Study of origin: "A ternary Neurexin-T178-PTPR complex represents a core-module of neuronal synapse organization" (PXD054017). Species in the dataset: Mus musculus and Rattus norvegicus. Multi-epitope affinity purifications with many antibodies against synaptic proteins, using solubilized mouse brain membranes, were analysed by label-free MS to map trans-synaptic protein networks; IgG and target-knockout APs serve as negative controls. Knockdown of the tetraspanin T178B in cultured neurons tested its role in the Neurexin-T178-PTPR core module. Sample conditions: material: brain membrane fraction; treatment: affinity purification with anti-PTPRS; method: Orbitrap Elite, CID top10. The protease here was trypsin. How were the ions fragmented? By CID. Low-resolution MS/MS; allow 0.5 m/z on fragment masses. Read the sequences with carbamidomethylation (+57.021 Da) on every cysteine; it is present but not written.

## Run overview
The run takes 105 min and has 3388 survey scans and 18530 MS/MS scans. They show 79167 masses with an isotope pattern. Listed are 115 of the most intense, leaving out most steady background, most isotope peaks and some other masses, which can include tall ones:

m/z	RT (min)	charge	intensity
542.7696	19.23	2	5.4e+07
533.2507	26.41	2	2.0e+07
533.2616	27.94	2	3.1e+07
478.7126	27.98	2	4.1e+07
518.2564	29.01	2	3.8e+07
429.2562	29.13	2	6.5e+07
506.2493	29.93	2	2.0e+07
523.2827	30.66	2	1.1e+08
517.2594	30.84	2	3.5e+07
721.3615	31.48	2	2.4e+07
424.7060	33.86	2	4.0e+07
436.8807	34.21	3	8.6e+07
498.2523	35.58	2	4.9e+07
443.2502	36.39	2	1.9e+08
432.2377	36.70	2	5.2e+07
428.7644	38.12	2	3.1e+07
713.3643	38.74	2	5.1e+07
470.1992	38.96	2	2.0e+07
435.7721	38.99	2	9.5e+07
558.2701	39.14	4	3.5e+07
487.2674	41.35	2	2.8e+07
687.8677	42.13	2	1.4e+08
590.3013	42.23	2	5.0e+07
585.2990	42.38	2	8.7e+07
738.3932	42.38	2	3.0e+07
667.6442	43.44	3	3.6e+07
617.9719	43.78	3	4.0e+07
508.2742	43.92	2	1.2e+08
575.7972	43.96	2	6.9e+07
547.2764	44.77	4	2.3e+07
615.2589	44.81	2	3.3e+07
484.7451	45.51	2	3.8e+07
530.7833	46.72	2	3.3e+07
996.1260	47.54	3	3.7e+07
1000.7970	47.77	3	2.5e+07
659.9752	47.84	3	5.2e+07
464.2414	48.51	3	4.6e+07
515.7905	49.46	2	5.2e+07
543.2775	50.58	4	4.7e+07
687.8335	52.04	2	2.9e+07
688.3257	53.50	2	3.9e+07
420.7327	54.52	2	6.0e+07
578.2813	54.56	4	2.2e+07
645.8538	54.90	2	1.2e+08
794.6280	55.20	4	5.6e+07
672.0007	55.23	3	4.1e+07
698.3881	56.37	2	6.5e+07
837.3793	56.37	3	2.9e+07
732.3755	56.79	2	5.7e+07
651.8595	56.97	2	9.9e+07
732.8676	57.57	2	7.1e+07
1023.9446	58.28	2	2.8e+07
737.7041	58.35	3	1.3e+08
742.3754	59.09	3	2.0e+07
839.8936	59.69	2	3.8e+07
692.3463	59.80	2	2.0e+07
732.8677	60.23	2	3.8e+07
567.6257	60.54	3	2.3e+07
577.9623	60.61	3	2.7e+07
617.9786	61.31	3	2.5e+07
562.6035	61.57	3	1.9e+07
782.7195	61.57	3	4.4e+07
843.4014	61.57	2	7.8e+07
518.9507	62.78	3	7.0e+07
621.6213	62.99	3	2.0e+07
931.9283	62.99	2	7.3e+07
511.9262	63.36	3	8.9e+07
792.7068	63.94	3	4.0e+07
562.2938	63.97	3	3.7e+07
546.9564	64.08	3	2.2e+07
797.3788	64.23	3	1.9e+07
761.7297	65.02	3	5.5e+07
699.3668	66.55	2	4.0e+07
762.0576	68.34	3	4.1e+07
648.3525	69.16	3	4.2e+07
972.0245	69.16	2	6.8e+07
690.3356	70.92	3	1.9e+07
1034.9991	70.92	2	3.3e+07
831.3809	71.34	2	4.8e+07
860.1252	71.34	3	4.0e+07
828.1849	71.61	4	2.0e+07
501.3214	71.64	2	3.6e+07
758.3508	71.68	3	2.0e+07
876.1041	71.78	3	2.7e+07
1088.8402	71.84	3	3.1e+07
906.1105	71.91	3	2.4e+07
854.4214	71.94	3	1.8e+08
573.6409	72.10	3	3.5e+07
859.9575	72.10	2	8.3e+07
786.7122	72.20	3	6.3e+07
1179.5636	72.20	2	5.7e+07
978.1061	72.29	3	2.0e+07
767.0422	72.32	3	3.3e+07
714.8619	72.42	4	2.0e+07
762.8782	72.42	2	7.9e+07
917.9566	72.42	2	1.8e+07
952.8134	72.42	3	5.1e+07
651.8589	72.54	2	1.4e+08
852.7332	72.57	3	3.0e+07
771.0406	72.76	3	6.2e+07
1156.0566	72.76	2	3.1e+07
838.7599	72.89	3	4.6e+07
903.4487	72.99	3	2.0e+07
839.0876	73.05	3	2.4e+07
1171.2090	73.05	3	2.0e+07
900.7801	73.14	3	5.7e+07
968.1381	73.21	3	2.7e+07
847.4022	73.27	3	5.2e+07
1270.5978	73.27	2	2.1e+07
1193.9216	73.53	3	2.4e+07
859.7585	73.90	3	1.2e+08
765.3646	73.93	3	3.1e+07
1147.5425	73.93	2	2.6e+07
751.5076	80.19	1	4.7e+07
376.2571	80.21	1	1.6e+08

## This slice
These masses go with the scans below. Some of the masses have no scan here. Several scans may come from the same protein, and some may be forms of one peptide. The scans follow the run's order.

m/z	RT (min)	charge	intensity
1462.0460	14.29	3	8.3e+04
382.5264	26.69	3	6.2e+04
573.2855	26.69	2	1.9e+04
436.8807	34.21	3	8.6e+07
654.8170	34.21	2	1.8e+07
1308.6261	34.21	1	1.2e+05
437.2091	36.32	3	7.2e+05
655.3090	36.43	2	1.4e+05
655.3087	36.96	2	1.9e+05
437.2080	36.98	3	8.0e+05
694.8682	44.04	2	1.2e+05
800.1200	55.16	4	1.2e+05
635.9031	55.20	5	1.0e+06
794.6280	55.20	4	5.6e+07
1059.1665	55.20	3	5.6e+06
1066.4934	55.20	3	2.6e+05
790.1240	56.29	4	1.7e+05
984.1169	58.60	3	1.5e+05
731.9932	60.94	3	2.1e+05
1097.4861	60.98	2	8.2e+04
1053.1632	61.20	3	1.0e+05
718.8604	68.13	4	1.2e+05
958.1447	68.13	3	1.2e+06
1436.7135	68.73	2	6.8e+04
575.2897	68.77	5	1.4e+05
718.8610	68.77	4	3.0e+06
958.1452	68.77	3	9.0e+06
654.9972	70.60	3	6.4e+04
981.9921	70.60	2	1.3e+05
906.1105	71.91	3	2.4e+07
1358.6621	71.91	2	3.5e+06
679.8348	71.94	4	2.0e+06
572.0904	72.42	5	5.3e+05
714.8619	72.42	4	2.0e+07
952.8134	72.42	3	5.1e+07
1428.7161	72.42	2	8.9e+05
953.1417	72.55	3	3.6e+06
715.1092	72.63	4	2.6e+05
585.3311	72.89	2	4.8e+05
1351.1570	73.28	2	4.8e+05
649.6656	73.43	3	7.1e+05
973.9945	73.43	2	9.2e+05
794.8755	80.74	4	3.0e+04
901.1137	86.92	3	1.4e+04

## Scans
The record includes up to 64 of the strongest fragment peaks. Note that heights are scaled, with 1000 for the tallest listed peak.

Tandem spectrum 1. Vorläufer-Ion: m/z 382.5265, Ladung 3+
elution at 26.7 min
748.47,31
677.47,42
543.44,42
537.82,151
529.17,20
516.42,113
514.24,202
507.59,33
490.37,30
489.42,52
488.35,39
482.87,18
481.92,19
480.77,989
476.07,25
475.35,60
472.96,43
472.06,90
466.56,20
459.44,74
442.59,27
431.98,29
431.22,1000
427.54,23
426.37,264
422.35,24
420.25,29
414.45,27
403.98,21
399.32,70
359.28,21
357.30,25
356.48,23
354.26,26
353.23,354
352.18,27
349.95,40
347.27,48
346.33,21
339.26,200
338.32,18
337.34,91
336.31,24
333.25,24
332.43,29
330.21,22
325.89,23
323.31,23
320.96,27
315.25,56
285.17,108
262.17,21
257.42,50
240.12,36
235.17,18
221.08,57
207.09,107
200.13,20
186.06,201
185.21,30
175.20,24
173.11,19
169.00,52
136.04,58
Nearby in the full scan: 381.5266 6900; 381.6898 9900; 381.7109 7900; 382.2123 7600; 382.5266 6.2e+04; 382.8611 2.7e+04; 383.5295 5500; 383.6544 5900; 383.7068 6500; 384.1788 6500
Peak identities: y1 +R (175.20), y2 +S (262.17), y3 +H (399.32), y4 +D (514.24), y5^2 +Y (339.26), y6 +A (748.47), y7^2 +I (431.22), y8^2 +V (480.77), y9^2 +N (537.82), b2 +AN (186.06), b3 +V (285.17), y9-H2O^3 or y9-NH3^3 (353.23), y8-H2O^2 or y8-NH3^2 (472.06), imm. Y (136.04)
Top hit: ANVIAYDHSR (secure)
Source protein: Receptor-type tyrosine-protein phosphatase S (Ptprs, B0V2N1, Mus musculus) (or a close relative)

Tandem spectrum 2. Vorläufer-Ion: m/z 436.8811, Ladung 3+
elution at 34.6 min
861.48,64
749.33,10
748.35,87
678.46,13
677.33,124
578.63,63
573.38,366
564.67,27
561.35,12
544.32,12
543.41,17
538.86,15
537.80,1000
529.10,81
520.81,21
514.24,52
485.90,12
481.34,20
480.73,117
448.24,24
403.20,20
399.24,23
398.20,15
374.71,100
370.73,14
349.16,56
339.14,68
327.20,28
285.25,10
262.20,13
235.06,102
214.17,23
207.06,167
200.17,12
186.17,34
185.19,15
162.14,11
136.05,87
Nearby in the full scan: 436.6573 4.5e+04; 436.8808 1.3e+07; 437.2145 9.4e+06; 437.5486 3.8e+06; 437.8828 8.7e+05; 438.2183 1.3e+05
Relative to scan 1, this peptide measures about 163.06 Da heavier. Recurring here: that scan's y2, y3, y4, y5^2, y6, y8^2 and y9^2. Shifted by that mass: that scan's b2 to 349.16 (b3 here), b3 to 448.24 (b4 here).
Peak identities: y2 +SR (262.20), y3 +H (399.24), y4 +D (514.24), y5 +Y (677.33), y5^2 (339.14), y6 +A (748.35), y6^2 (374.71), y7 +I (861.48), y8^2 +V (480.73), y9^2 +N (537.80), y10^2 +A (573.38), b2 +YA (235.06), b3 +N (349.16), b4 +V (448.24), b5 +I (561.35), a2 (207.06), y9-H2O^2 or y9-NH3^2 (529.10), imm. Y (136.05), y5 M+1 (678.46), y6 M+1 (749.33)
Top hit: YANVIAYDHSR (secure)
Source protein: Receptor-type tyrosine-protein phosphatase S (Ptprs, B0V2N1, Mus musculus) (or a close relative)

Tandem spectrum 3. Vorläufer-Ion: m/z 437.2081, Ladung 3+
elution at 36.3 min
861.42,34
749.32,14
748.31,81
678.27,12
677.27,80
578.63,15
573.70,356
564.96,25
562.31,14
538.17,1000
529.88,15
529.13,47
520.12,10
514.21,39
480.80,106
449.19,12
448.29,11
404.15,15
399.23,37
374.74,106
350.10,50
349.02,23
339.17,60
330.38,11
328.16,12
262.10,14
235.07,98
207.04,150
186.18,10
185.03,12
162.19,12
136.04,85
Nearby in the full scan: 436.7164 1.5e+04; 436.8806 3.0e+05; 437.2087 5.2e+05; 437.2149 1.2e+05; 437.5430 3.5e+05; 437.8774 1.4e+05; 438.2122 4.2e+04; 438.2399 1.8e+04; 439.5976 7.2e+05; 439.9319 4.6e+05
Against scan 2, this peptide measures about 0.98 Da heavier. Recurring here: that scan's y5, y5^2, y6, y6^2, y7, y8^2, y9^2 and y10^2.
Peak identities: y3 +HSR (399.23), y4 +D (514.21), y5 +Y (677.27), y5^2 (339.17), y6 +A (748.31), y6^2 (374.74), y7 +I (861.42), y8^2 +V (480.80), y9^2 +N(deam) (538.17), y10^2 +A (573.70), b2 +YA (235.07), b3 +N(deam) (350.10), b4 +V (449.19), b5 +I (562.31), y9-H2O^2 (529.13), y10-H2O^2 (564.96), a2 (207.04), imm. Y (136.04), y5 M+1 (678.27), y6 M+1 (749.32)
Top hit: YAN(deam)VIAYDHSR (secure)
Source protein: Receptor-type tyrosine-protein phosphatase S (Ptprs, B0V2N1, Mus musculus) (or a close relative)

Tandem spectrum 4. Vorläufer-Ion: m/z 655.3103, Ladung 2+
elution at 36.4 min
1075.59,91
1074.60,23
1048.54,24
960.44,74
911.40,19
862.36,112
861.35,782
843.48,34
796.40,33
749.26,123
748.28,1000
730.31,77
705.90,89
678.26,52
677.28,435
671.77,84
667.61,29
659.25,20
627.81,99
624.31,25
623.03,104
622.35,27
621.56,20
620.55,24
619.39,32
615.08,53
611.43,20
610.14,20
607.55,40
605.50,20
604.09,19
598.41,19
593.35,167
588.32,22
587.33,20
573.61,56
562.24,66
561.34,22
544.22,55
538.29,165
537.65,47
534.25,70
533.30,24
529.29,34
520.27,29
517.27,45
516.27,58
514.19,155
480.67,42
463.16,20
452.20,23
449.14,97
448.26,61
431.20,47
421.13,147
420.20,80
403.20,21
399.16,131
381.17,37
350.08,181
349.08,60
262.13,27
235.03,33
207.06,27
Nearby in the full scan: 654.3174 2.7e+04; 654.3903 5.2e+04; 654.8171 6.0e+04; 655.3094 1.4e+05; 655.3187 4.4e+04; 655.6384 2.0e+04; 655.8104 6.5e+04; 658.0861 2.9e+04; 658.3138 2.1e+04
Same neutral mass as scan 3, in a different charge state and at about the same time. The peaks in common include that scan's b5, y3, y4, y5, y6, y7, y8^2 and y9^2.
Peak identities: y2 +SR (262.13), y3 +H (399.16), y4 +D (514.19), y5 +Y (677.28), y6 +A (748.28), y7 +I (861.35), y8 +V (960.44), y8^2 (480.67), y9 +N(deam) (1075.59), y9^2 (538.29), b2 +YA (235.03), b3 +N(deam) (350.08), b4 +V (449.14), b5 +I (562.24), b7 +AY (796.40), b8 +D (911.40), b9 +H (1048.54), y3-H2O (381.17), y5-H2O (659.25), y6-H2O (730.31), b5-H2O (544.22), a2 (207.06), a4 (421.13), a5 (534.25), y5 M+1 (678.26), y6 M+1 (749.26), y7 M+1 (862.36)
Top hit: YAN(deam)VIAYDHSR (secure)
Source protein: Receptor-type tyrosine-protein phosphatase S (Ptprs, B0V2N1, Mus musculus) (or a close relative)

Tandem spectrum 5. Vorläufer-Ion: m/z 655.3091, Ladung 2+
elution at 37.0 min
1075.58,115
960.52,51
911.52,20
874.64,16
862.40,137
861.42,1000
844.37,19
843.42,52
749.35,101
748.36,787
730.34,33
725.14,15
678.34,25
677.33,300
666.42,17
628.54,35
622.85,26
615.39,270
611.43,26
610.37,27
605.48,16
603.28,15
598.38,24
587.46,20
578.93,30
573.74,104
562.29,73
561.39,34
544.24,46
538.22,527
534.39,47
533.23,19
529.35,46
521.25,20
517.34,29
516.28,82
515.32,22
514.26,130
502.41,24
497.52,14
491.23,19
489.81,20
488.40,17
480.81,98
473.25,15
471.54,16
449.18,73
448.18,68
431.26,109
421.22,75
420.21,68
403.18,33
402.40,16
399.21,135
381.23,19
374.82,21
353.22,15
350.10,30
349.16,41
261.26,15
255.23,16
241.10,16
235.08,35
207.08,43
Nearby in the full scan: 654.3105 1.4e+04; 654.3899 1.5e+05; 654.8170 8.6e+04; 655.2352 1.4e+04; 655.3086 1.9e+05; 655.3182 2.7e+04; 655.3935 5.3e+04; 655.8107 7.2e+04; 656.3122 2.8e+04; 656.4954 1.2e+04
Same neutral mass as scan 3, in a different charge state. Shared peaks include that scan's y4, y5, y6, y6^2, y7, y8^2, y9^2 and y10^2.
Peak identities: y3 +HSR (399.21), y4 +D (514.26), y5 +Y (677.33), y6 +A (748.36), y6^2 (374.82), y7 +I (861.42), y8 +V (960.52), y8^2 (480.81), y9 +N(deam) (1075.58), y9^2 (538.22), y10^2 +A (573.74), b2 +YA (235.08), b3 +N(deam) (350.10), b4 +V (449.18), b5 +I (562.29), b8 +AYD (911.52), y6-H2O (730.34), y7-H2O (843.42), b5-H2O (544.24), b6-H2O (615.39), a2 (207.08), a4 (421.22), a5 (534.39), b4-H2O or y7^2 (431.26), y4 M+1 (515.32), y5 M+1 (678.34), y6 M+1 (749.35), y7 M+1 (862.40)
Top hit: YAN(deam)VIAYDHSR (secure)
Source protein: Receptor-type tyrosine-protein phosphatase S (Ptprs, B0V2N1, Mus musculus) (or a close relative)

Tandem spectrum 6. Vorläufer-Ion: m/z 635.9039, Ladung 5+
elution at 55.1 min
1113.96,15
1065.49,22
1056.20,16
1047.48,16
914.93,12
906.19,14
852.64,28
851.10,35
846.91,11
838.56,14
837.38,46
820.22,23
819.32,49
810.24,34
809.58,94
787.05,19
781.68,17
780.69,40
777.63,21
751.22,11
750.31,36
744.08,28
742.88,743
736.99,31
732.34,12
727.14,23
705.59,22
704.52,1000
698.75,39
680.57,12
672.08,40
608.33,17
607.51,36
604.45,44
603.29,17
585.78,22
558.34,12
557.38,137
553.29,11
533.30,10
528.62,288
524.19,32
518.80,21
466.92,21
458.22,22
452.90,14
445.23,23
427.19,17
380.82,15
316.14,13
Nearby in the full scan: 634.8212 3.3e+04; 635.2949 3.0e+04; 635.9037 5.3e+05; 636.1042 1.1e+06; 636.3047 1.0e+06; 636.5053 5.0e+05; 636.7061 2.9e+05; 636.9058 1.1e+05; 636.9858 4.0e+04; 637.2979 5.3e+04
Peak identities: y5 (557.38), y13^2 (777.63), y13^3 (518.80), y14^2 +F (851.10), y18^3 (704.52), y19^3 +D (742.88), y21^3 +SI (809.58), y22^3 +E (852.64), b4 (458.22), b6 +YE (750.31), b7 +S (837.38), b9 +ID (1065.49), b7-H2O (819.32), y5 M+1 (558.34), b6 M+1 (751.22), b7-H2O M+1 (820.22), b7 M+1 (838.56)
Top hit: LSQEYESIDPGQQFTWEHSNLEANKPK (probable)
Source protein: Receptor-type tyrosine-protein phosphatase S (Ptprs, B0V2N1, Mus musculus)

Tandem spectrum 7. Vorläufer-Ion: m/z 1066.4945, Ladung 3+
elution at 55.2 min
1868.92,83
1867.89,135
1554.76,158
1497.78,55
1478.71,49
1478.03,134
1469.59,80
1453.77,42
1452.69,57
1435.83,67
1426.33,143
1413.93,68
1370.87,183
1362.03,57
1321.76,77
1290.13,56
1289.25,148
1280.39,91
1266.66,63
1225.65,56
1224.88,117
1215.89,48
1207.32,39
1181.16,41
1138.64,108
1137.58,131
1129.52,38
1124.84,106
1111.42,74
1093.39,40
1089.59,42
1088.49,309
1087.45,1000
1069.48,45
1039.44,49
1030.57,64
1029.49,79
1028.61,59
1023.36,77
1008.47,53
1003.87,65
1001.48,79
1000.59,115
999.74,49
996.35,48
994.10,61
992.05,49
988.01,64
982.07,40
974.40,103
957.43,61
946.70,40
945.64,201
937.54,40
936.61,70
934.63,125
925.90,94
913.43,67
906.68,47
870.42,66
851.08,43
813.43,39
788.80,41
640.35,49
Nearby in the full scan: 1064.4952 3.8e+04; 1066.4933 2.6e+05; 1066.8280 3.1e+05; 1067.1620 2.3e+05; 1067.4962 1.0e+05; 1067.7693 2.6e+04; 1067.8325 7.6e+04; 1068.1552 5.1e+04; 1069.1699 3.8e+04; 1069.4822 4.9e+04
Peak identities: y8 (913.43), y9 +S (1000.59), y10 +H (1137.58), y11 +E (1266.66), y12 +W (1452.69), y14^2 +FT (851.08), y19^2 (1124.84), y20^2 +I (1181.16), y21^2 +S (1224.88), y22^2 +E (1289.25), y23^2 +Y (1370.87), b9 (1087.45), b13 (1497.78), b25^2 (1478.03), y22-H2O^2 (1280.39), y24-H2O^2 (1426.33), b9-H2O (1069.48), y9 M+1 (1001.48), b9 M+1 (1088.49), y10 M+1 (1138.64), y12 M+1 (1453.77)
Top hit: LSQEYESIDPGQQFTWEHSNLEANKPK and a sodium ion in place of a proton (+21.982 Da), position not fixed by the fragments (probable)
Source protein: Receptor-type tyrosine-protein phosphatase S (Ptprs, B0V2N1, Mus musculus)

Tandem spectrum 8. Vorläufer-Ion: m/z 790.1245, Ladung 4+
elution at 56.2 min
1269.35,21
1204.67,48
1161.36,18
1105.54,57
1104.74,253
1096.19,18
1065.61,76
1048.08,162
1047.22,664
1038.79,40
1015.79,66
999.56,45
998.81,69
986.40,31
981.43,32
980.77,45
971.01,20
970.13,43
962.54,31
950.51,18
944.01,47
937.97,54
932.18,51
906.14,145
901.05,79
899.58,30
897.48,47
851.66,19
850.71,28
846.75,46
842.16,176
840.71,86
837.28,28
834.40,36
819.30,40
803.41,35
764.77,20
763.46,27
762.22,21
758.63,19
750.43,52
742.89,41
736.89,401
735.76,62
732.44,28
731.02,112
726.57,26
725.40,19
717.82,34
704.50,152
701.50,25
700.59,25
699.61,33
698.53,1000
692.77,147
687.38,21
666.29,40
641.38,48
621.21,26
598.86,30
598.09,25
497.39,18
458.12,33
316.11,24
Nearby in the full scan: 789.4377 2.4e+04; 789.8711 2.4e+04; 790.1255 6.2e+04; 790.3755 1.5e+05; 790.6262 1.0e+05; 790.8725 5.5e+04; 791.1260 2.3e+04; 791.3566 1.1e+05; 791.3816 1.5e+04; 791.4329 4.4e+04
Peak identities: none
Top hit: none found

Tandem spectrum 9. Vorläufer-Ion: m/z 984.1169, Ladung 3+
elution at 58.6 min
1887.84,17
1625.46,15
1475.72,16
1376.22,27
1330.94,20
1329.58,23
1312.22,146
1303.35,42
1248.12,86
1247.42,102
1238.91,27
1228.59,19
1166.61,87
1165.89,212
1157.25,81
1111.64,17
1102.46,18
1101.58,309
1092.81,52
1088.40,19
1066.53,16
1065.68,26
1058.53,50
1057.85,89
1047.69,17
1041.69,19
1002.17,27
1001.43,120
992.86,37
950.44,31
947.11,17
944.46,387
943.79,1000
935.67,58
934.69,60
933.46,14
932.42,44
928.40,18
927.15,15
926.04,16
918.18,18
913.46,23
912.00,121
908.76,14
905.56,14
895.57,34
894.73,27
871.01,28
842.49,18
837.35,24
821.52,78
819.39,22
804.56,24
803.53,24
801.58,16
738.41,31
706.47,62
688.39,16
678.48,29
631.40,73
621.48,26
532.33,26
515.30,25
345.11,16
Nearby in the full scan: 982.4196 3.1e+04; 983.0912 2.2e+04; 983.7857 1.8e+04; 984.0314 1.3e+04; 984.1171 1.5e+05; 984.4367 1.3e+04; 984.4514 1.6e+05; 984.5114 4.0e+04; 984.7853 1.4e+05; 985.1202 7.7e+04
Relative to scan 7, the neutral mass is about 247.13 Da lighter. Moved by the same mass, divided by the ion's charge: scan 7's y19^2 to 1001.43 (y17^2 here), y20^2 to 1057.85 (y18^2 here), y22^2 to 1165.89 (y20^2 here), y23^2 to 1247.42 (y21^2 here).
Peak identities: y16^2 (943.79), y17^2 +D (1001.43), y18^2 +I (1057.85), y20^2 +ES (1165.89), y21^2 +Y (1247.42), b5 (621.48), b7 +ES (837.35), b8 +I (950.44), b9 +D (1065.68), y16-H2O^2 (934.69), b7-H2O (819.39), b8-H2O (932.42), b12-H2O (1329.58), b8-H2O M+1 (933.46), b9 M+1 (1066.53)
Top hit: LSQEYESIDPGQQFTWEHSNLEANK (probable)
Source protein: Receptor-type tyrosine-protein phosphatase S (Ptprs, B0V2N1, Mus musculus)

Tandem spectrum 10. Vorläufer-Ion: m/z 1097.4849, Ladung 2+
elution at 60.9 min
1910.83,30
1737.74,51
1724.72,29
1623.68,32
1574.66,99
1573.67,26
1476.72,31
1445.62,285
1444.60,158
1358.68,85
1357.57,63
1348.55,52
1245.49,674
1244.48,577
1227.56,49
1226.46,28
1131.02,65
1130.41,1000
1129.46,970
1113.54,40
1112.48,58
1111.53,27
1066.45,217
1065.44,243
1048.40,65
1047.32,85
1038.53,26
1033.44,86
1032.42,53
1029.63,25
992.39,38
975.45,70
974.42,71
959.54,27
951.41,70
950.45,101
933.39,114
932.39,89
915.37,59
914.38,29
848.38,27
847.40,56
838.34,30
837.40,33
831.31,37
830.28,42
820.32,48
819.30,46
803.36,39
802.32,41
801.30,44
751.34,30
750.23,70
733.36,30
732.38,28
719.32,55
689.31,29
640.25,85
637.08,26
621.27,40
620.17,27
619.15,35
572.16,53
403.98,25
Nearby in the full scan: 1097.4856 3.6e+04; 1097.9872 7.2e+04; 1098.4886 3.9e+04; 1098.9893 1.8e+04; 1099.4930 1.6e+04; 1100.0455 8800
Compared with scan 9, this peptide measures about 756.37 Da lighter. The peaks in common include scan 9's b5, b7, b8 and b9.
Peak identities: y4 (572.16), y5 +F (719.32), y6 +Q (847.40), y8 +GQ (1032.42), y9 +P (1129.46), y10 +D (1244.48), y11 +I (1357.57), y12 +S (1444.60), y13 +E (1573.67), b5 (621.27), b6 +E (750.23), b7 +S (837.40), b8 +I (950.45), b9 +D (1065.44), y6-NH3 (830.28), y9-H2O (1111.53), y9-NH3 (1112.48), y10-H2O (1226.46), y10-NH3 (1227.56), b6-H2O (732.38), b6-NH3 (733.36), b7-H2O (819.30), b7-NH3 (820.32), b8-H2O (932.39), b8-NH3 (933.39), b9-H2O (1047.32), b6 M+1 (751.34), y6 M+1 (848.38), b8 M+1 (951.41), y9-NH3 M+1 (1113.54)
Top hit: LSQEYESIDPGQQFTWEH (secure)
Source protein: Receptor-type tyrosine-protein phosphatase S (Ptprs, B0V2N1, Mus musculus)

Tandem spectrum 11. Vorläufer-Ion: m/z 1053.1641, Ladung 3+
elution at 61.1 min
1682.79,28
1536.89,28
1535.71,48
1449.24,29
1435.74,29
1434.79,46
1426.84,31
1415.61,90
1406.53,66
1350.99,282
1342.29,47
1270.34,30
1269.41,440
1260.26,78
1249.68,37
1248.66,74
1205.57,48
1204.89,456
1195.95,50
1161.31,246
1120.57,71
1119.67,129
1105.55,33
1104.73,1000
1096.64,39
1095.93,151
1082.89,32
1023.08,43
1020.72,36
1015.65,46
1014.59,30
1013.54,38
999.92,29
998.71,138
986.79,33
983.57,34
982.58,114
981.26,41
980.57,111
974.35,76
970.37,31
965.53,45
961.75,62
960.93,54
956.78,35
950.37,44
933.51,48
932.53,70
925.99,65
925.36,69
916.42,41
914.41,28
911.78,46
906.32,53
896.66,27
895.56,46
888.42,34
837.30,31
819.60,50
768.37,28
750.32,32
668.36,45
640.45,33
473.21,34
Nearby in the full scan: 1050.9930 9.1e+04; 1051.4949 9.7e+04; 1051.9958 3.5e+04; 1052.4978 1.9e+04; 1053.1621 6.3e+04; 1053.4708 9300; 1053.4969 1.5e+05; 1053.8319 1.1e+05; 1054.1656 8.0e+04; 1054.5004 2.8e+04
Relative to scan 7, the neutral mass is about 39.99 Da lighter. Shifted by that mass, divided by the ion's charge: scan 7's y19^2 to 1104.73, y20^2 to 1161.31, y21^2 to 1204.89, y22^2 to 1269.41, y23^2 to 1350.99.
Peak identities: y6 (668.36), y8 +NL (895.56), y9 +S (982.58), y10 +H (1119.67), y11 +E (1248.66), y12 +W (1434.79), y13 +T (1535.71), y14 +F (1682.79), y17^2 +GQQ (998.71), y19^2 +DP (1104.73), y20^2 +I (1161.31), y21^2 +S (1204.89), y22^2 +E (1269.41), y23^2 +Y (1350.99), y24^2 +E (1415.61), b6 (750.32), b7 +S (837.30), b8 +I (950.37), y9-NH3 (965.53), y25-H2O^3 (980.57), b8-H2O (932.53), y19-H2O^2 or y19-NH3^2 (1095.93), y8 M+1 (896.66), y9 M+1 (983.57), y10 M+1 (1120.57), y11 M+1 (1249.68), y12 M+1 (1435.74), y13 M+1 (1536.89)
Top hit: LSQEYESIDPGQQFTWEHSNLE(-h2o)ANKPK (favoured); LSQEYESIDPGQQFTWEHS(-h2o)NLEANKPK (outside chance)
Source protein: Receptor-type tyrosine-protein phosphatase S (Ptprs, B0V2N1, Mus musculus), if the peptide is right

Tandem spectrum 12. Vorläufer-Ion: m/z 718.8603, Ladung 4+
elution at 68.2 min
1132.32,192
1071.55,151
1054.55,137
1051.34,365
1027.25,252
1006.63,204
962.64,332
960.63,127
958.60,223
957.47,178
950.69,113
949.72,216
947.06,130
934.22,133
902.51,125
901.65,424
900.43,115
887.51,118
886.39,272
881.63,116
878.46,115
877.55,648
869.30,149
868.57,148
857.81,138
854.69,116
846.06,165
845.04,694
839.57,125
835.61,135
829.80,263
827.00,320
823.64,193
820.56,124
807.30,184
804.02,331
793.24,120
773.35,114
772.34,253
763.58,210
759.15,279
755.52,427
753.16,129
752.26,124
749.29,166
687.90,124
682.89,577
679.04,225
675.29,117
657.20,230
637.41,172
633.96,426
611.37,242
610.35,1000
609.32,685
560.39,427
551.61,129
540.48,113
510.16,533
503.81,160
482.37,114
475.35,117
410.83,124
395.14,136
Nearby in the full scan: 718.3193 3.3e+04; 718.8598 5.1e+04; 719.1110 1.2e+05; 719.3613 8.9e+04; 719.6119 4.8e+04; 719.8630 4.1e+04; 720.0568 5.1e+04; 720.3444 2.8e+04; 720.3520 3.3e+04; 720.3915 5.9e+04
Peak identities: y3 +GYR (395.14), y4 +D (510.16), y5 +V (609.32), y6 +Y (772.34), y7 +N (886.39), y8 +A (957.47), y9 +N (1071.55), y14^2 (804.02), y15^2 +M(ox) (877.55), y16^2 +I (934.22), y17^2 +G (962.64), y18^2 +E (1027.25), b4 (482.37), b5 +Q (610.35), b7 +PL (820.56), b7^2 (410.83), b8^2 +E (475.35), b9 +G (1006.63), b9^2 (503.81), b10^2 +I (560.39), b11^2 +M(ox) (633.96), b14^2 +GSD (763.58), b15^2 +Y (845.04), b16^2 +I (901.65), b17^2 +N (958.60), b19^2 +AN (1051.34), b5 M+1 (611.37), y6 M+1 (773.35), y7 M+1 (887.51)
Top hit: RVILQPLEGIM(ox)GSDYINANYVDGYR (secure)
Source protein: Receptor-type tyrosine-protein phosphatase S (Ptprs, B0V2N1, Mus musculus)

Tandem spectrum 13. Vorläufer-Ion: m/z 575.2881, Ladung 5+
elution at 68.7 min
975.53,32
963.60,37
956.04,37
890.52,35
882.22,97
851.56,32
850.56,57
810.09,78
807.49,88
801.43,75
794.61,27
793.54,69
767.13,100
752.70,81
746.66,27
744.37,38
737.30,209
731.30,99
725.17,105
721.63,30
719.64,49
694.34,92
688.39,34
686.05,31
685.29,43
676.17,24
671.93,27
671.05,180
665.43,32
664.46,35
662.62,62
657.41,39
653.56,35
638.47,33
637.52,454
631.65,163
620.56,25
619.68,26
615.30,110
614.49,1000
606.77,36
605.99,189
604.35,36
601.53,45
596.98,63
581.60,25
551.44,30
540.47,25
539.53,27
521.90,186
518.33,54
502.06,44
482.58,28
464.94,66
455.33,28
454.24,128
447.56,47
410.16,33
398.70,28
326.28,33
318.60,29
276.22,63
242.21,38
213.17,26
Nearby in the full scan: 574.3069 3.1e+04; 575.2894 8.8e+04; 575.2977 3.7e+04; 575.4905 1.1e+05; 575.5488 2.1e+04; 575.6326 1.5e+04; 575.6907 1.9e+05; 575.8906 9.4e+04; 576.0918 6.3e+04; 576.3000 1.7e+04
Peak identities: y8^2 (521.90), y10^2 +NA (614.49), y11^2 +I (671.05), y12^2 +Y (752.70), y13^2 +D (810.09), y15^2 +GS (882.22), y16^3 +M(ox) (637.52), y18^3 +GI (694.34), y19^3 +E (737.30), y21^3 +PL (807.49), b2 +VI (213.17), b3 +L (326.28), b4 +Q (454.24), b6 +PL (664.46), b7 +E (793.54), b8 +G (850.56), b9 +I (963.60), b14^2 (767.13), b4 M+1 (455.33), b7 M+1 (794.61), b8 M+1 (851.56)
Top hit: VILQPLEGIM(ox)GSDYINANYVDGYRR (secure)
Source protein: Receptor-type tyrosine-protein phosphatase S (Ptprs, B0V2N1, Mus musculus)

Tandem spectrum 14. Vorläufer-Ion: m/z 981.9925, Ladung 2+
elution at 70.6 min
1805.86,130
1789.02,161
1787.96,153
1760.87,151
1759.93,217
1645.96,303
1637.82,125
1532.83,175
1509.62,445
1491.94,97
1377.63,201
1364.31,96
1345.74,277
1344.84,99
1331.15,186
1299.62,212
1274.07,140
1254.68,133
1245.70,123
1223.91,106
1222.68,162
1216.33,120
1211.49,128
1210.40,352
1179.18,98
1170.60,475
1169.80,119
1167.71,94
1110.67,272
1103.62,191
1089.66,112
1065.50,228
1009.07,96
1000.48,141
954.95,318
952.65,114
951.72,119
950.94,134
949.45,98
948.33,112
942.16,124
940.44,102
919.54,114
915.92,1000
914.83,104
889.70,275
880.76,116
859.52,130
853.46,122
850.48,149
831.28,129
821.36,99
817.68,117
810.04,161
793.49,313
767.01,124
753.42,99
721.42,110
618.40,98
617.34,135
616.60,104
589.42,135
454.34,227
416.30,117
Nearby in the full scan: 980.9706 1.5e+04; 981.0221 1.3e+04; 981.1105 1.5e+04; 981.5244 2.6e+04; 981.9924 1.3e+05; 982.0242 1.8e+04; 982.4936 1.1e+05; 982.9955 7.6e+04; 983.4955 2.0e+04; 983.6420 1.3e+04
Against scan 13, this peptide measures about 909.43 Da lighter. The peaks in common include scan 13's b4, b7 and b8.
Peak identities: y8 (853.46), y9 +M(ox) (1000.48), y11 +GI (1170.60), y12 +E (1299.62), y14 +PL (1509.62), y15 +Q (1637.82), b4 (454.34), b7 +PLE (793.49), b8 +G (850.48), b10 +IM(ox) (1110.67), b11 +G (1167.71), b12 +S (1254.68), b14 +DY (1532.83), b15 +I (1645.96), b16 +N (1759.93), b16 M+1 (1760.87)
Top hit: VILQPLEGIM(ox)GSDYINAN (secure)
Source protein: Receptor-type tyrosine-protein phosphatase S (Ptprs, B0V2N1, Mus musculus)

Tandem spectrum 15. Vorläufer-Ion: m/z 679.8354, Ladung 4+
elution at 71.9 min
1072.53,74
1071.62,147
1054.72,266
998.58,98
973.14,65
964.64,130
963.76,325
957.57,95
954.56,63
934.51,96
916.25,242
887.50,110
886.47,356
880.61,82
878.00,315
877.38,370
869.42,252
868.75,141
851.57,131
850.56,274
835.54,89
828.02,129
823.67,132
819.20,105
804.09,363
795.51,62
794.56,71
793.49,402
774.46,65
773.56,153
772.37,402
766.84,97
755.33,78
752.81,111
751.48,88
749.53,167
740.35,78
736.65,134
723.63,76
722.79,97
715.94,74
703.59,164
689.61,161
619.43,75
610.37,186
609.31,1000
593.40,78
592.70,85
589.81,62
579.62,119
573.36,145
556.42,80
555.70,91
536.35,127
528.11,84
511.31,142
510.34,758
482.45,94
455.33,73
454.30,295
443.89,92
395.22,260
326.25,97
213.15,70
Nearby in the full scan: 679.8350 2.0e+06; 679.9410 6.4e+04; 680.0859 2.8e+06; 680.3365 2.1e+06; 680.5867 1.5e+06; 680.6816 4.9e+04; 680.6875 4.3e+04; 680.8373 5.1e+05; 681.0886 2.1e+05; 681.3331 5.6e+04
Against scan 13, the neutral mass is about 156.09 Da lighter. Recurring here: scan 13's b2, b3, b4, b7, b8 and b9. Moved by the same mass, divided by the ion's charge: scan 13's y8^2 to 443.89 (y7^2 here), y10^2 to 536.35 (y9^2 here), y15^2 to 804.09 (y14^2 here).
Peak identities: y3 +GYR (395.22), y4 +D (510.34), y5 +V (609.31), y6 +Y (772.37), y7 +N (886.47), y7^2 (443.89), y8 +A (957.57), y9 +N (1071.62), y9^2 (536.35), y14^2 (804.09), y15^2 +M(ox) (877.38), b2 +VI (213.15), b3 +L (326.25), b4 +Q (454.30), b7 +PLE (793.49), b8 +G (850.56), b9 +I (963.76), b15^2 (823.67), b16^2 +N (880.61), b17^2 +A (916.25), b18^2 +N (973.14), b19^2 +Y (1054.72), y6-NH3 (755.33), y7-NH3 (869.42), b4 M+1 (455.33), y4 M+1 (511.31), y5 M+1 (610.37), y6 M+1 (773.56), b7 M+1 (794.56), b8 M+1 (851.57), y7 M+1 (887.50), b9 M+1 (964.64), y9 M+1 (1072.53)
Top hit: VILQPLEGIM(ox)GSDYINANYVDGYR (secure)
Source protein: Receptor-type tyrosine-protein phosphatase S (Ptprs, B0V2N1, Mus musculus)

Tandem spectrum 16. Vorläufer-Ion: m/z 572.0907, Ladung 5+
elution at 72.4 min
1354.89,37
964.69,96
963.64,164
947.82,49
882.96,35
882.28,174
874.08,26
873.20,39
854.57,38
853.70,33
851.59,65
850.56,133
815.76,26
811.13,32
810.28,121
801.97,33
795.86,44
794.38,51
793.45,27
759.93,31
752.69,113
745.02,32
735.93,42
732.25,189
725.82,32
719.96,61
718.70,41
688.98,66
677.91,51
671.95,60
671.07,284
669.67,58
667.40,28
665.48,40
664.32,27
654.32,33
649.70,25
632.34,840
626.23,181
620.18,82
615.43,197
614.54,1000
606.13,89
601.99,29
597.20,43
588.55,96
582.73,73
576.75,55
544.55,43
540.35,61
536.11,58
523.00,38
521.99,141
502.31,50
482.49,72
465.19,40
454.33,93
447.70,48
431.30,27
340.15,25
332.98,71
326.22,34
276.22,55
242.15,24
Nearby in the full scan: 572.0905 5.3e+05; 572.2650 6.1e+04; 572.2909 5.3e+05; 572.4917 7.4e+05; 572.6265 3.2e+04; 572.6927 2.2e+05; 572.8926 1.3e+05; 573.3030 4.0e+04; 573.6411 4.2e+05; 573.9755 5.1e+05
Relative to scan 13, this peptide measures about 15.99 Da lighter. Recurring here: that scan's b7, b8, b9, y8^2, y10^2, y11^2, y12^2 and y13^2. Moved by the same mass, divided by the ion's charge: that scan's y16^3 to 632.34.
Peak identities: y8^2 (521.99), y10^2 +NA (614.54), y11^2 +I (671.07), y12^2 +Y (752.69), y13^2 +D (810.28), y14^2 +S (853.70), y15^3 +G (588.55), y16^3 +M (632.34), b3 +VIL (326.22), b4 +Q (454.33), b7 +PLE (793.45), b8 +G (850.56), b9 +I (963.64), b12^2 +MGS (620.18), y16-H2O^3 (626.23), y15^2 or y23^3 (882.28), b8 M+1 (851.59), b9 M+1 (964.69)
Top hit: VILQPLEGIMGSDYINANYVDGYRR (secure)
Source protein: Receptor-type tyrosine-protein phosphatase S (Ptprs, B0V2N1, Mus musculus)

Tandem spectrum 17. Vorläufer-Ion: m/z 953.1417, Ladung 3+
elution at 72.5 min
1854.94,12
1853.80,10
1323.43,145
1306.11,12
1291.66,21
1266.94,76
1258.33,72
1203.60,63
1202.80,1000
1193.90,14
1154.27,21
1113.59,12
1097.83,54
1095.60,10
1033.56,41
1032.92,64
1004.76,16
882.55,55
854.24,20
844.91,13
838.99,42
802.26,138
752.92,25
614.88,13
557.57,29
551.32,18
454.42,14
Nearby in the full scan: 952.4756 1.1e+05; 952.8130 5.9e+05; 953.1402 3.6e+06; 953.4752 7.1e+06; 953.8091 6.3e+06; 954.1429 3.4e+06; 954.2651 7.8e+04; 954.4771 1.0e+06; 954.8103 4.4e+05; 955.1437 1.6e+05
Against scan 13, this peptide measures about 15.00 Da lighter. Shared peaks include that scan's b4 and y12^2. Moved by the same mass, divided by the ion's charge: scan 13's y21^3 to 802.26.
Peak identities: y9 (1113.59), y9^2 (557.57), y12^2 +YIN(deam) (752.92), y14^2 +SD (854.24), y18^2 (1032.92), y19^2 +E (1097.83), y21^2 +PL (1202.80), y21^3 (802.26), y22^2 +Q (1266.94), y23^2 +L (1323.43), b4 (454.42)
Top hit: VILQPLEGIMGSDYIN(deam)ANYVDGYRR (favoured); VILQPLEGIMGSDYINAN(deam)YVDGYRR (outside chance)
Source protein: Receptor-type tyrosine-protein phosphatase S (Ptprs, B0V2N1, Mus musculus)

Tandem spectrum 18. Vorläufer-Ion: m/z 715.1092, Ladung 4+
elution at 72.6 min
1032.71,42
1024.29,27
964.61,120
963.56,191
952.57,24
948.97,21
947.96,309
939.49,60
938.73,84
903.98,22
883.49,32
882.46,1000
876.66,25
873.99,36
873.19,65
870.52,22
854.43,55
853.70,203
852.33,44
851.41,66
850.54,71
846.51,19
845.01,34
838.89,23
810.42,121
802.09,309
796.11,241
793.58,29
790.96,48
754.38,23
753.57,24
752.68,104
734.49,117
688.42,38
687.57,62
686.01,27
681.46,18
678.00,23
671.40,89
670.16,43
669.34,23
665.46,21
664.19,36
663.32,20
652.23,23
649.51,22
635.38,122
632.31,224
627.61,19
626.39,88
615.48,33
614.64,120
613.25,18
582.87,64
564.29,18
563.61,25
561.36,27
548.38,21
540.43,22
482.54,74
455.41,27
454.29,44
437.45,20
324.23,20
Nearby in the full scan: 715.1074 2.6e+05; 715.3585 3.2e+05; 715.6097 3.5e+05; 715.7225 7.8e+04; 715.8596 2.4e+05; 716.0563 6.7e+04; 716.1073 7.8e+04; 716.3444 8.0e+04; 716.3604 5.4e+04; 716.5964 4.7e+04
Relative to scan 16, this peptide measures about 0.99 Da heavier. Shared peaks include scan 16's b8, b9, y10^2, y11^2, y12^2, y13^2, y14^2 and y16^3.
Peak identities: y10^2 (614.64), y11^2 +I (671.40), y12^2 +Y (752.68), y13^2 +D (810.42), y14^2 +S (853.70), y15^2 +G (882.46), y16^2 +M (947.96), y16^3 (632.31), y21^3 (802.09), b4 (454.29), b7 +PLE (793.58), b8 +G (850.54), b9 +I (963.56), y16-H2O^3 (626.39), b9 M+1 (964.61)
Top hit: VILQPLEGIMGSDYIN(deam)ANYVDGYRR (uncertain); VILQPLEGIMGSDYINAN(deam)YVDGYRR (outside chance)
Source protein: Receptor-type tyrosine-protein phosphatase S (Ptprs, B0V2N1, Mus musculus)

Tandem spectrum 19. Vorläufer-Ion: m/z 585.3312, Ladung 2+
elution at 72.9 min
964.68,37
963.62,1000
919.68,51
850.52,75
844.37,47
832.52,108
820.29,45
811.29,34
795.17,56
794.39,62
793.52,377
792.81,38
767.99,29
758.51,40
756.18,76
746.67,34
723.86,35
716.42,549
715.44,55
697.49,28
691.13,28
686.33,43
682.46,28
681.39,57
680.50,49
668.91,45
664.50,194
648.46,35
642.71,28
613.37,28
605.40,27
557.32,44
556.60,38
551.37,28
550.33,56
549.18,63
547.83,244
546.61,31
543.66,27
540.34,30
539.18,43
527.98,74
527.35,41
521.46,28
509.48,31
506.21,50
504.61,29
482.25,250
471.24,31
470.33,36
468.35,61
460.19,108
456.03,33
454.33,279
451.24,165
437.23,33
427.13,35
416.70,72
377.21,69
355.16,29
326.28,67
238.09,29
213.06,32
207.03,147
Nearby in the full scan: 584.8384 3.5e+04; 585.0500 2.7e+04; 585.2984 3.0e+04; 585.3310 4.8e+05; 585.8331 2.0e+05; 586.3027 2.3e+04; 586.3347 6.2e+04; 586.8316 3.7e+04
Relative to scan 16, the neutral mass is about 1686.77 Da lighter. Shared peaks include that scan's b3, b4, b7, b8 and b9.
Peak identities: y2 +MG (207.03), y4 +GI (377.21), y5 +E (506.21), y7 +PL (716.42), y8 +Q (844.37), b3 +VIL (326.28), b4 +Q (454.33), b6 +PL (664.50), b7 +E (793.52), b8 +G (850.52), b9 +I (963.62), b4-NH3 (437.23), b8-H2O (832.52), b7 M+1 (794.39), b9 M+1 (964.68)
Top hit: VILQPLEGIMG (secure)
Source protein: Receptor-type tyrosine-protein phosphatase S (Ptprs, B0V2N1, Mus musculus)

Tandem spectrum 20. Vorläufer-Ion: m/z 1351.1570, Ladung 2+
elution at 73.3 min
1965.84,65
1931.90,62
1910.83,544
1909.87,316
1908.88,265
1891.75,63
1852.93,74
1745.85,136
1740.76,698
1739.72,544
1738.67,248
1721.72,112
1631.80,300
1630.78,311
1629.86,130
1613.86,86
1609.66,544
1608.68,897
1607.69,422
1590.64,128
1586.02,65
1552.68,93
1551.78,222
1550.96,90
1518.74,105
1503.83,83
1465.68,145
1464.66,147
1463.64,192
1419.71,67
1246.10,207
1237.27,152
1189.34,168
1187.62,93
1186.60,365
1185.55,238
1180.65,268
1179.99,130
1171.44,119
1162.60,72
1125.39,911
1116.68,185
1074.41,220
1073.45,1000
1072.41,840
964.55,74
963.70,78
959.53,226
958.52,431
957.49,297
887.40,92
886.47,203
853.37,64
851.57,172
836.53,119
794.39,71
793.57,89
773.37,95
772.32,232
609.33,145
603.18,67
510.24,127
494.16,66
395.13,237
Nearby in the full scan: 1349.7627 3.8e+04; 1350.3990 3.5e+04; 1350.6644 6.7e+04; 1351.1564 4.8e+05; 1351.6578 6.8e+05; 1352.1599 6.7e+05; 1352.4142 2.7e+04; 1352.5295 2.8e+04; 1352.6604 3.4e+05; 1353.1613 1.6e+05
Relative to scan 15, the neutral mass is about 15.01 Da lighter. Shared peaks include that scan's b7, b9, y3, y4, y5, y6, y7 and y8.
Peak identities: y3 +GYR (395.13), y4 +D (510.24), y5 +V (609.33), y6 +Y (772.32), y7 +N (886.47), y8 +A (957.49), y9 +N(deam) (1072.41), y10 +I (1185.55), y12 +DY (1463.64), y14 +GS (1607.69), y15 +M (1738.67), y17 +GI (1908.88), b7 (793.57), b9 +GI (963.70), b15 (1629.86), y14-NH3 (1590.64), y15-NH3 (1721.72), y17-NH3 (1891.75), y6 M+1 (773.37), y7 M+1 (887.40), y12 M+1 (1464.66), y17 M+1 (1909.87)
Top hit: VILQPLEGIMGSDYIN(deam)ANYVDGYR (favoured); VILQPLEGIMGSDYINAN(deam)YVDGYR (outside chance)
Source protein: Receptor-type tyrosine-protein phosphatase S (Ptprs, B0V2N1, Mus musculus)

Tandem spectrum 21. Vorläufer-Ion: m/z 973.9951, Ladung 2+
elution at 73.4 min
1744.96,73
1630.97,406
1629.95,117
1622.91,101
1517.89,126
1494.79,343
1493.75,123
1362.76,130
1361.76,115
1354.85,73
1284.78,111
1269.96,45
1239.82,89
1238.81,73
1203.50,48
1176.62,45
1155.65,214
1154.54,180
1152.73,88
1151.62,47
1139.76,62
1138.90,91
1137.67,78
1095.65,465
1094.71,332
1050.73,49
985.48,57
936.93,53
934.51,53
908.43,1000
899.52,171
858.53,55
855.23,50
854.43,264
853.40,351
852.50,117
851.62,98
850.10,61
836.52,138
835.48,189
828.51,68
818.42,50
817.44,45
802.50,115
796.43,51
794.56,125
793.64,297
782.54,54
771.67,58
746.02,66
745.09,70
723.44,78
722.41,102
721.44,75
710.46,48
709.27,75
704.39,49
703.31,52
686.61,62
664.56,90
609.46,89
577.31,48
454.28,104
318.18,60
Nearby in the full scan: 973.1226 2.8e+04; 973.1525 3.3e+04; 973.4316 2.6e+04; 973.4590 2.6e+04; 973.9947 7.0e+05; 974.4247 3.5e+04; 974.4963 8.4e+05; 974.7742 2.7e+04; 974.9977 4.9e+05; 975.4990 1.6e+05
Relative to scan 14, this peptide measures about 15.99 Da lighter. Shared peaks include scan 14's b4, b7 and y8. Moved by the same mass: scan 14's b10 to 1094.71, b11 to 1151.62, b12 to 1238.81, b15 to 1629.95, y11 to 1154.54.
Peak identities: y3 +NAN (318.18), y6 +DYI (709.27), y7 +S (796.43), y8 +G (853.40), y11 +GIM (1154.54), y14 +PLE (1493.75), b4 (454.28), b6 +PL (664.56), b7 +E (793.64), b10 +GIM (1094.71), b11 +G (1151.62), b12 +S (1238.81), b15 +DYI (1629.95), y5-NH3 (577.31), y8-H2O (835.48), y11-NH3 (1137.67), b7 M+1 (794.56)
Top hit: VILQPLEGIMGSDYINAN (probable)
Source protein: Receptor-type tyrosine-protein phosphatase S (Ptprs, B0V2N1, Mus musculus)

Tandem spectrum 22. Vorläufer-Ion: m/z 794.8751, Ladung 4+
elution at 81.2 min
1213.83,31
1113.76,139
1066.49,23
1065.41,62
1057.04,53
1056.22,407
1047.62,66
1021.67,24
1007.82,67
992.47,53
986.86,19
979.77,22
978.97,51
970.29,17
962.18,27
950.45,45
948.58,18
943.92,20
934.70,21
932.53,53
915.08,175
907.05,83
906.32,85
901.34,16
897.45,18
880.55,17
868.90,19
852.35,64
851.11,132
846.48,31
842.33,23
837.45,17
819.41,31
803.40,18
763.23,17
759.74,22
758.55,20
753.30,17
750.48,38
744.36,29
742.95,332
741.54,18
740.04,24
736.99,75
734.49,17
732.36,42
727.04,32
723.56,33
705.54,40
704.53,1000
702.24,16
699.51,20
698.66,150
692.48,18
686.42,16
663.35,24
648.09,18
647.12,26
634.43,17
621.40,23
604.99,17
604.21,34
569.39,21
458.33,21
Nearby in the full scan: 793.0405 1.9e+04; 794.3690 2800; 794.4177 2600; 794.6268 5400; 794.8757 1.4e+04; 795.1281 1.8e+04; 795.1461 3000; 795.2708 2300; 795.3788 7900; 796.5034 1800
Peak identities: y14^2 (851.11), y15^2 +Q (915.08), y16^2 +Q (978.97), y18^2 +PG (1056.22), y18^3 (704.53), y19^2 +D (1113.76), y19^3 (742.95), y21^2 +SI (1213.83), y23^3 +YE (907.05), b4 (458.33), b5 +Y (621.40), b6 +E (750.48), b8 +SI (950.45), b9 +D (1065.41), b6-H2O (732.36), b7-H2O (819.41), b8-H2O (932.53), y15-H2O^2 or y15-NH3^2 (906.32), b9 M+1 (1066.49)
Top hit: LSQEYESIDPGQQFTWEHSNLEANKPK with an M+1 precursor (uncertain); LSQEYESIDPGQ(deam)QFTWEHSNLEANKPK (outside chance); LSQEYESIDPGQQ(deam)FTWEHSNLEANKPK (outside chance)
Source protein: Receptor-type tyrosine-protein phosphatase S (Ptprs, B0V2N1, Mus musculus), if the peptide is right

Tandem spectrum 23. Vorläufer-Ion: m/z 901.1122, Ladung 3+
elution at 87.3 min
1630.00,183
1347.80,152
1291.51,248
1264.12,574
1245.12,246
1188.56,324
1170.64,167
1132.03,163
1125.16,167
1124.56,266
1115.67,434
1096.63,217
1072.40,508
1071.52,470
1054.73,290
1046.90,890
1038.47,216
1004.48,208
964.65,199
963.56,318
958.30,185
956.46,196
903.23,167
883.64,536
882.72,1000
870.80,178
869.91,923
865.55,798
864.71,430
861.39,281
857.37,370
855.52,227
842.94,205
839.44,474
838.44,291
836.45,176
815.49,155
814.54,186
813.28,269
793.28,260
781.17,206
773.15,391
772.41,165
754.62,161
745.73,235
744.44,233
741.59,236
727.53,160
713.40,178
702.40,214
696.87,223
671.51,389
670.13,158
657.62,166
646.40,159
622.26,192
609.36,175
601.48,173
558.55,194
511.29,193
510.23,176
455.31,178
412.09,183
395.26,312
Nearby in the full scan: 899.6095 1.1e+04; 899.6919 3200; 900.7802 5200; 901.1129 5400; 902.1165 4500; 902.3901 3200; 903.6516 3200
Against scan 15, the neutral mass is about 15.00 Da lighter. Recurring here: that scan's b7, b9, y3, y4, y5 and y6. Shifted by that mass, divided by the ion's charge: that scan's b19^2 to 1046.90, y15^2 to 869.91.
Peak identities: y3 +GYR (395.26), y4 +D (510.23), y5 +V (609.36), y6 +Y (772.41), y8 +AN(deam) (958.30), y9 +N (1072.40), y15^2 (869.91), y20^2 (1124.56), y21^2 +Q (1188.56), y22^2 +L (1245.12), b7 (793.28), b9 +GI (963.56), b15 (1630.00), b19^2 (1046.90), b20^2 +V (1096.63), b23^2 +DGY (1264.12), b6-H2O (646.40), b18-H2O^2 (956.46), b9 M+1 (964.65)
Top hit: VILQPLEGIMGSDYINAN(deam)YVDGYR (uncertain); VILQPLEGIMGSDYIN(deam)ANYVDGYR (outside chance)
Source protein: Receptor-type tyrosine-protein phosphatase S (Ptprs, B0V2N1, Mus musculus)

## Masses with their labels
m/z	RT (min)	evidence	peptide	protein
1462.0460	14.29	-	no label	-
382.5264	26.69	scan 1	ANVIAYDHSR	Ptprs (or a close relative)
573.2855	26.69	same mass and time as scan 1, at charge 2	ANVIAYDHSR	Ptprs (or a close relative)
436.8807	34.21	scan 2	YANVIAYDHSR	Ptprs (or a close relative)
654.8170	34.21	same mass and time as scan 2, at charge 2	YANVIAYDHSR	Ptprs (or a close relative)
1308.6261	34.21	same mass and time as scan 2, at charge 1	YANVIAYDHSR	Ptprs (or a close relative)
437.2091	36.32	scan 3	YAN(deam)VIAYDHSR	Ptprs (or a close relative)
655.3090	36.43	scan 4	YAN(deam)VIAYDHSR	Ptprs (or a close relative)
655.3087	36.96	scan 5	YAN(deam)VIAYDHSR	Ptprs (or a close relative)
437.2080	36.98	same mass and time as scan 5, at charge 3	YAN(deam)VIAYDHSR	Ptprs (or a close relative)
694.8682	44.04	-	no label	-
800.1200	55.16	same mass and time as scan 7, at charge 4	LSQEYESIDPGQQFTWEHSNLEANKPK with a sodium ion in place of a proton (+21.982 Da) (unlocalised)	Ptprs
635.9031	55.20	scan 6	LSQEYESIDPGQQFTWEHSNLEANKPK	Ptprs
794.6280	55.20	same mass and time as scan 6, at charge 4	LSQEYESIDPGQQFTWEHSNLEANKPK	Ptprs
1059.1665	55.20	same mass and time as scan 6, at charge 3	LSQEYESIDPGQQFTWEHSNLEANKPK	Ptprs
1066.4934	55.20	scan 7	LSQEYESIDPGQQFTWEHSNLEANKPK with a sodium ion in place of a proton (+21.982 Da); the site is not settled	Ptprs
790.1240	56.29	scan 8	no label	-
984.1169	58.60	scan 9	LSQEYESIDPGQQFTWEHSNLEANK	Ptprs
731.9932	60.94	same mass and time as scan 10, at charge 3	LSQEYESIDPGQQFTWEH	Ptprs
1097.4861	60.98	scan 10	LSQEYESIDPGQQFTWEH	Ptprs
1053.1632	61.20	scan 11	LSQEYESIDPGQQFTWEHSNLE(-h2o)ANKPK (uncertain)	Ptprs, if the peptide is right
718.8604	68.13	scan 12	RVILQPLEGIM(ox)GSDYINANYVDGYR	Ptprs
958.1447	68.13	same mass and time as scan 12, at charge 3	RVILQPLEGIM(ox)GSDYINANYVDGYR	Ptprs
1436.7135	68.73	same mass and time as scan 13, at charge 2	VILQPLEGIM(ox)GSDYINANYVDGYRR	Ptprs
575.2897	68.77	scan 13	VILQPLEGIM(ox)GSDYINANYVDGYRR	Ptprs
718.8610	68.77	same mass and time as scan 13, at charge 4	VILQPLEGIM(ox)GSDYINANYVDGYRR	Ptprs
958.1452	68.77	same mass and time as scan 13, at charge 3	VILQPLEGIM(ox)GSDYINANYVDGYRR	Ptprs
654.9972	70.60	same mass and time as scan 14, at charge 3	VILQPLEGIM(ox)GSDYINAN	Ptprs
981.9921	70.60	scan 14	VILQPLEGIM(ox)GSDYINAN	Ptprs
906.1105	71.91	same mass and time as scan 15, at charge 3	VILQPLEGIM(ox)GSDYINANYVDGYR	Ptprs
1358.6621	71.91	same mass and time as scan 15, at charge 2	VILQPLEGIM(ox)GSDYINANYVDGYR	Ptprs
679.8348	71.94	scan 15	VILQPLEGIM(ox)GSDYINANYVDGYR	Ptprs
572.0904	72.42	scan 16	VILQPLEGIMGSDYINANYVDGYRR	Ptprs
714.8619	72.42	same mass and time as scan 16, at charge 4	VILQPLEGIMGSDYINANYVDGYRR	Ptprs
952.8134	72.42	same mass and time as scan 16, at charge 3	VILQPLEGIMGSDYINANYVDGYRR	Ptprs
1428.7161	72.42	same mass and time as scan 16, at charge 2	VILQPLEGIMGSDYINANYVDGYRR	Ptprs
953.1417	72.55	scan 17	VILQPLEGIMGSDYIN(deam)ANYVDGYRR (site uncertain)	Ptprs
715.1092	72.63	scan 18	VILQPLEGIMGSDYIN(deam)ANYVDGYRR (site uncertain)	Ptprs
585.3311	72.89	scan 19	VILQPLEGIMG	Ptprs
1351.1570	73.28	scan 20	VILQPLEGIMGSDYIN(deam)ANYVDGYR (site uncertain)	Ptprs
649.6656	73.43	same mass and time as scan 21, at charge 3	VILQPLEGIMGSDYINAN	Ptprs
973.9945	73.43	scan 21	VILQPLEGIMGSDYINAN	Ptprs
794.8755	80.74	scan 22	LSQEYESIDPGQQFTWEHSNLEANKPK with an M+1 precursor (uncertain)	Ptprs, if the peptide is right
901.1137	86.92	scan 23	VILQPLEGIMGSDYINAN(deam)YVDGYR (site uncertain)	Ptprs

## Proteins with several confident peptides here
- Scans 1, 2, 3, 4, 5, 6, 7, 9, 10, 12, 13, 14, 15, 16, 17, 18, 19, 20, 21 and 23: 10 peptides of Receptor-type tyrosine-protein phosphatase S (Ptprs, B0V2N1, Mus musculus). These scans cover residues 1352-1378 and 1381-1416 of its 1907 residues. 2 of the peptides could also come from a close relative. Scans 11 and 22 may belong here too.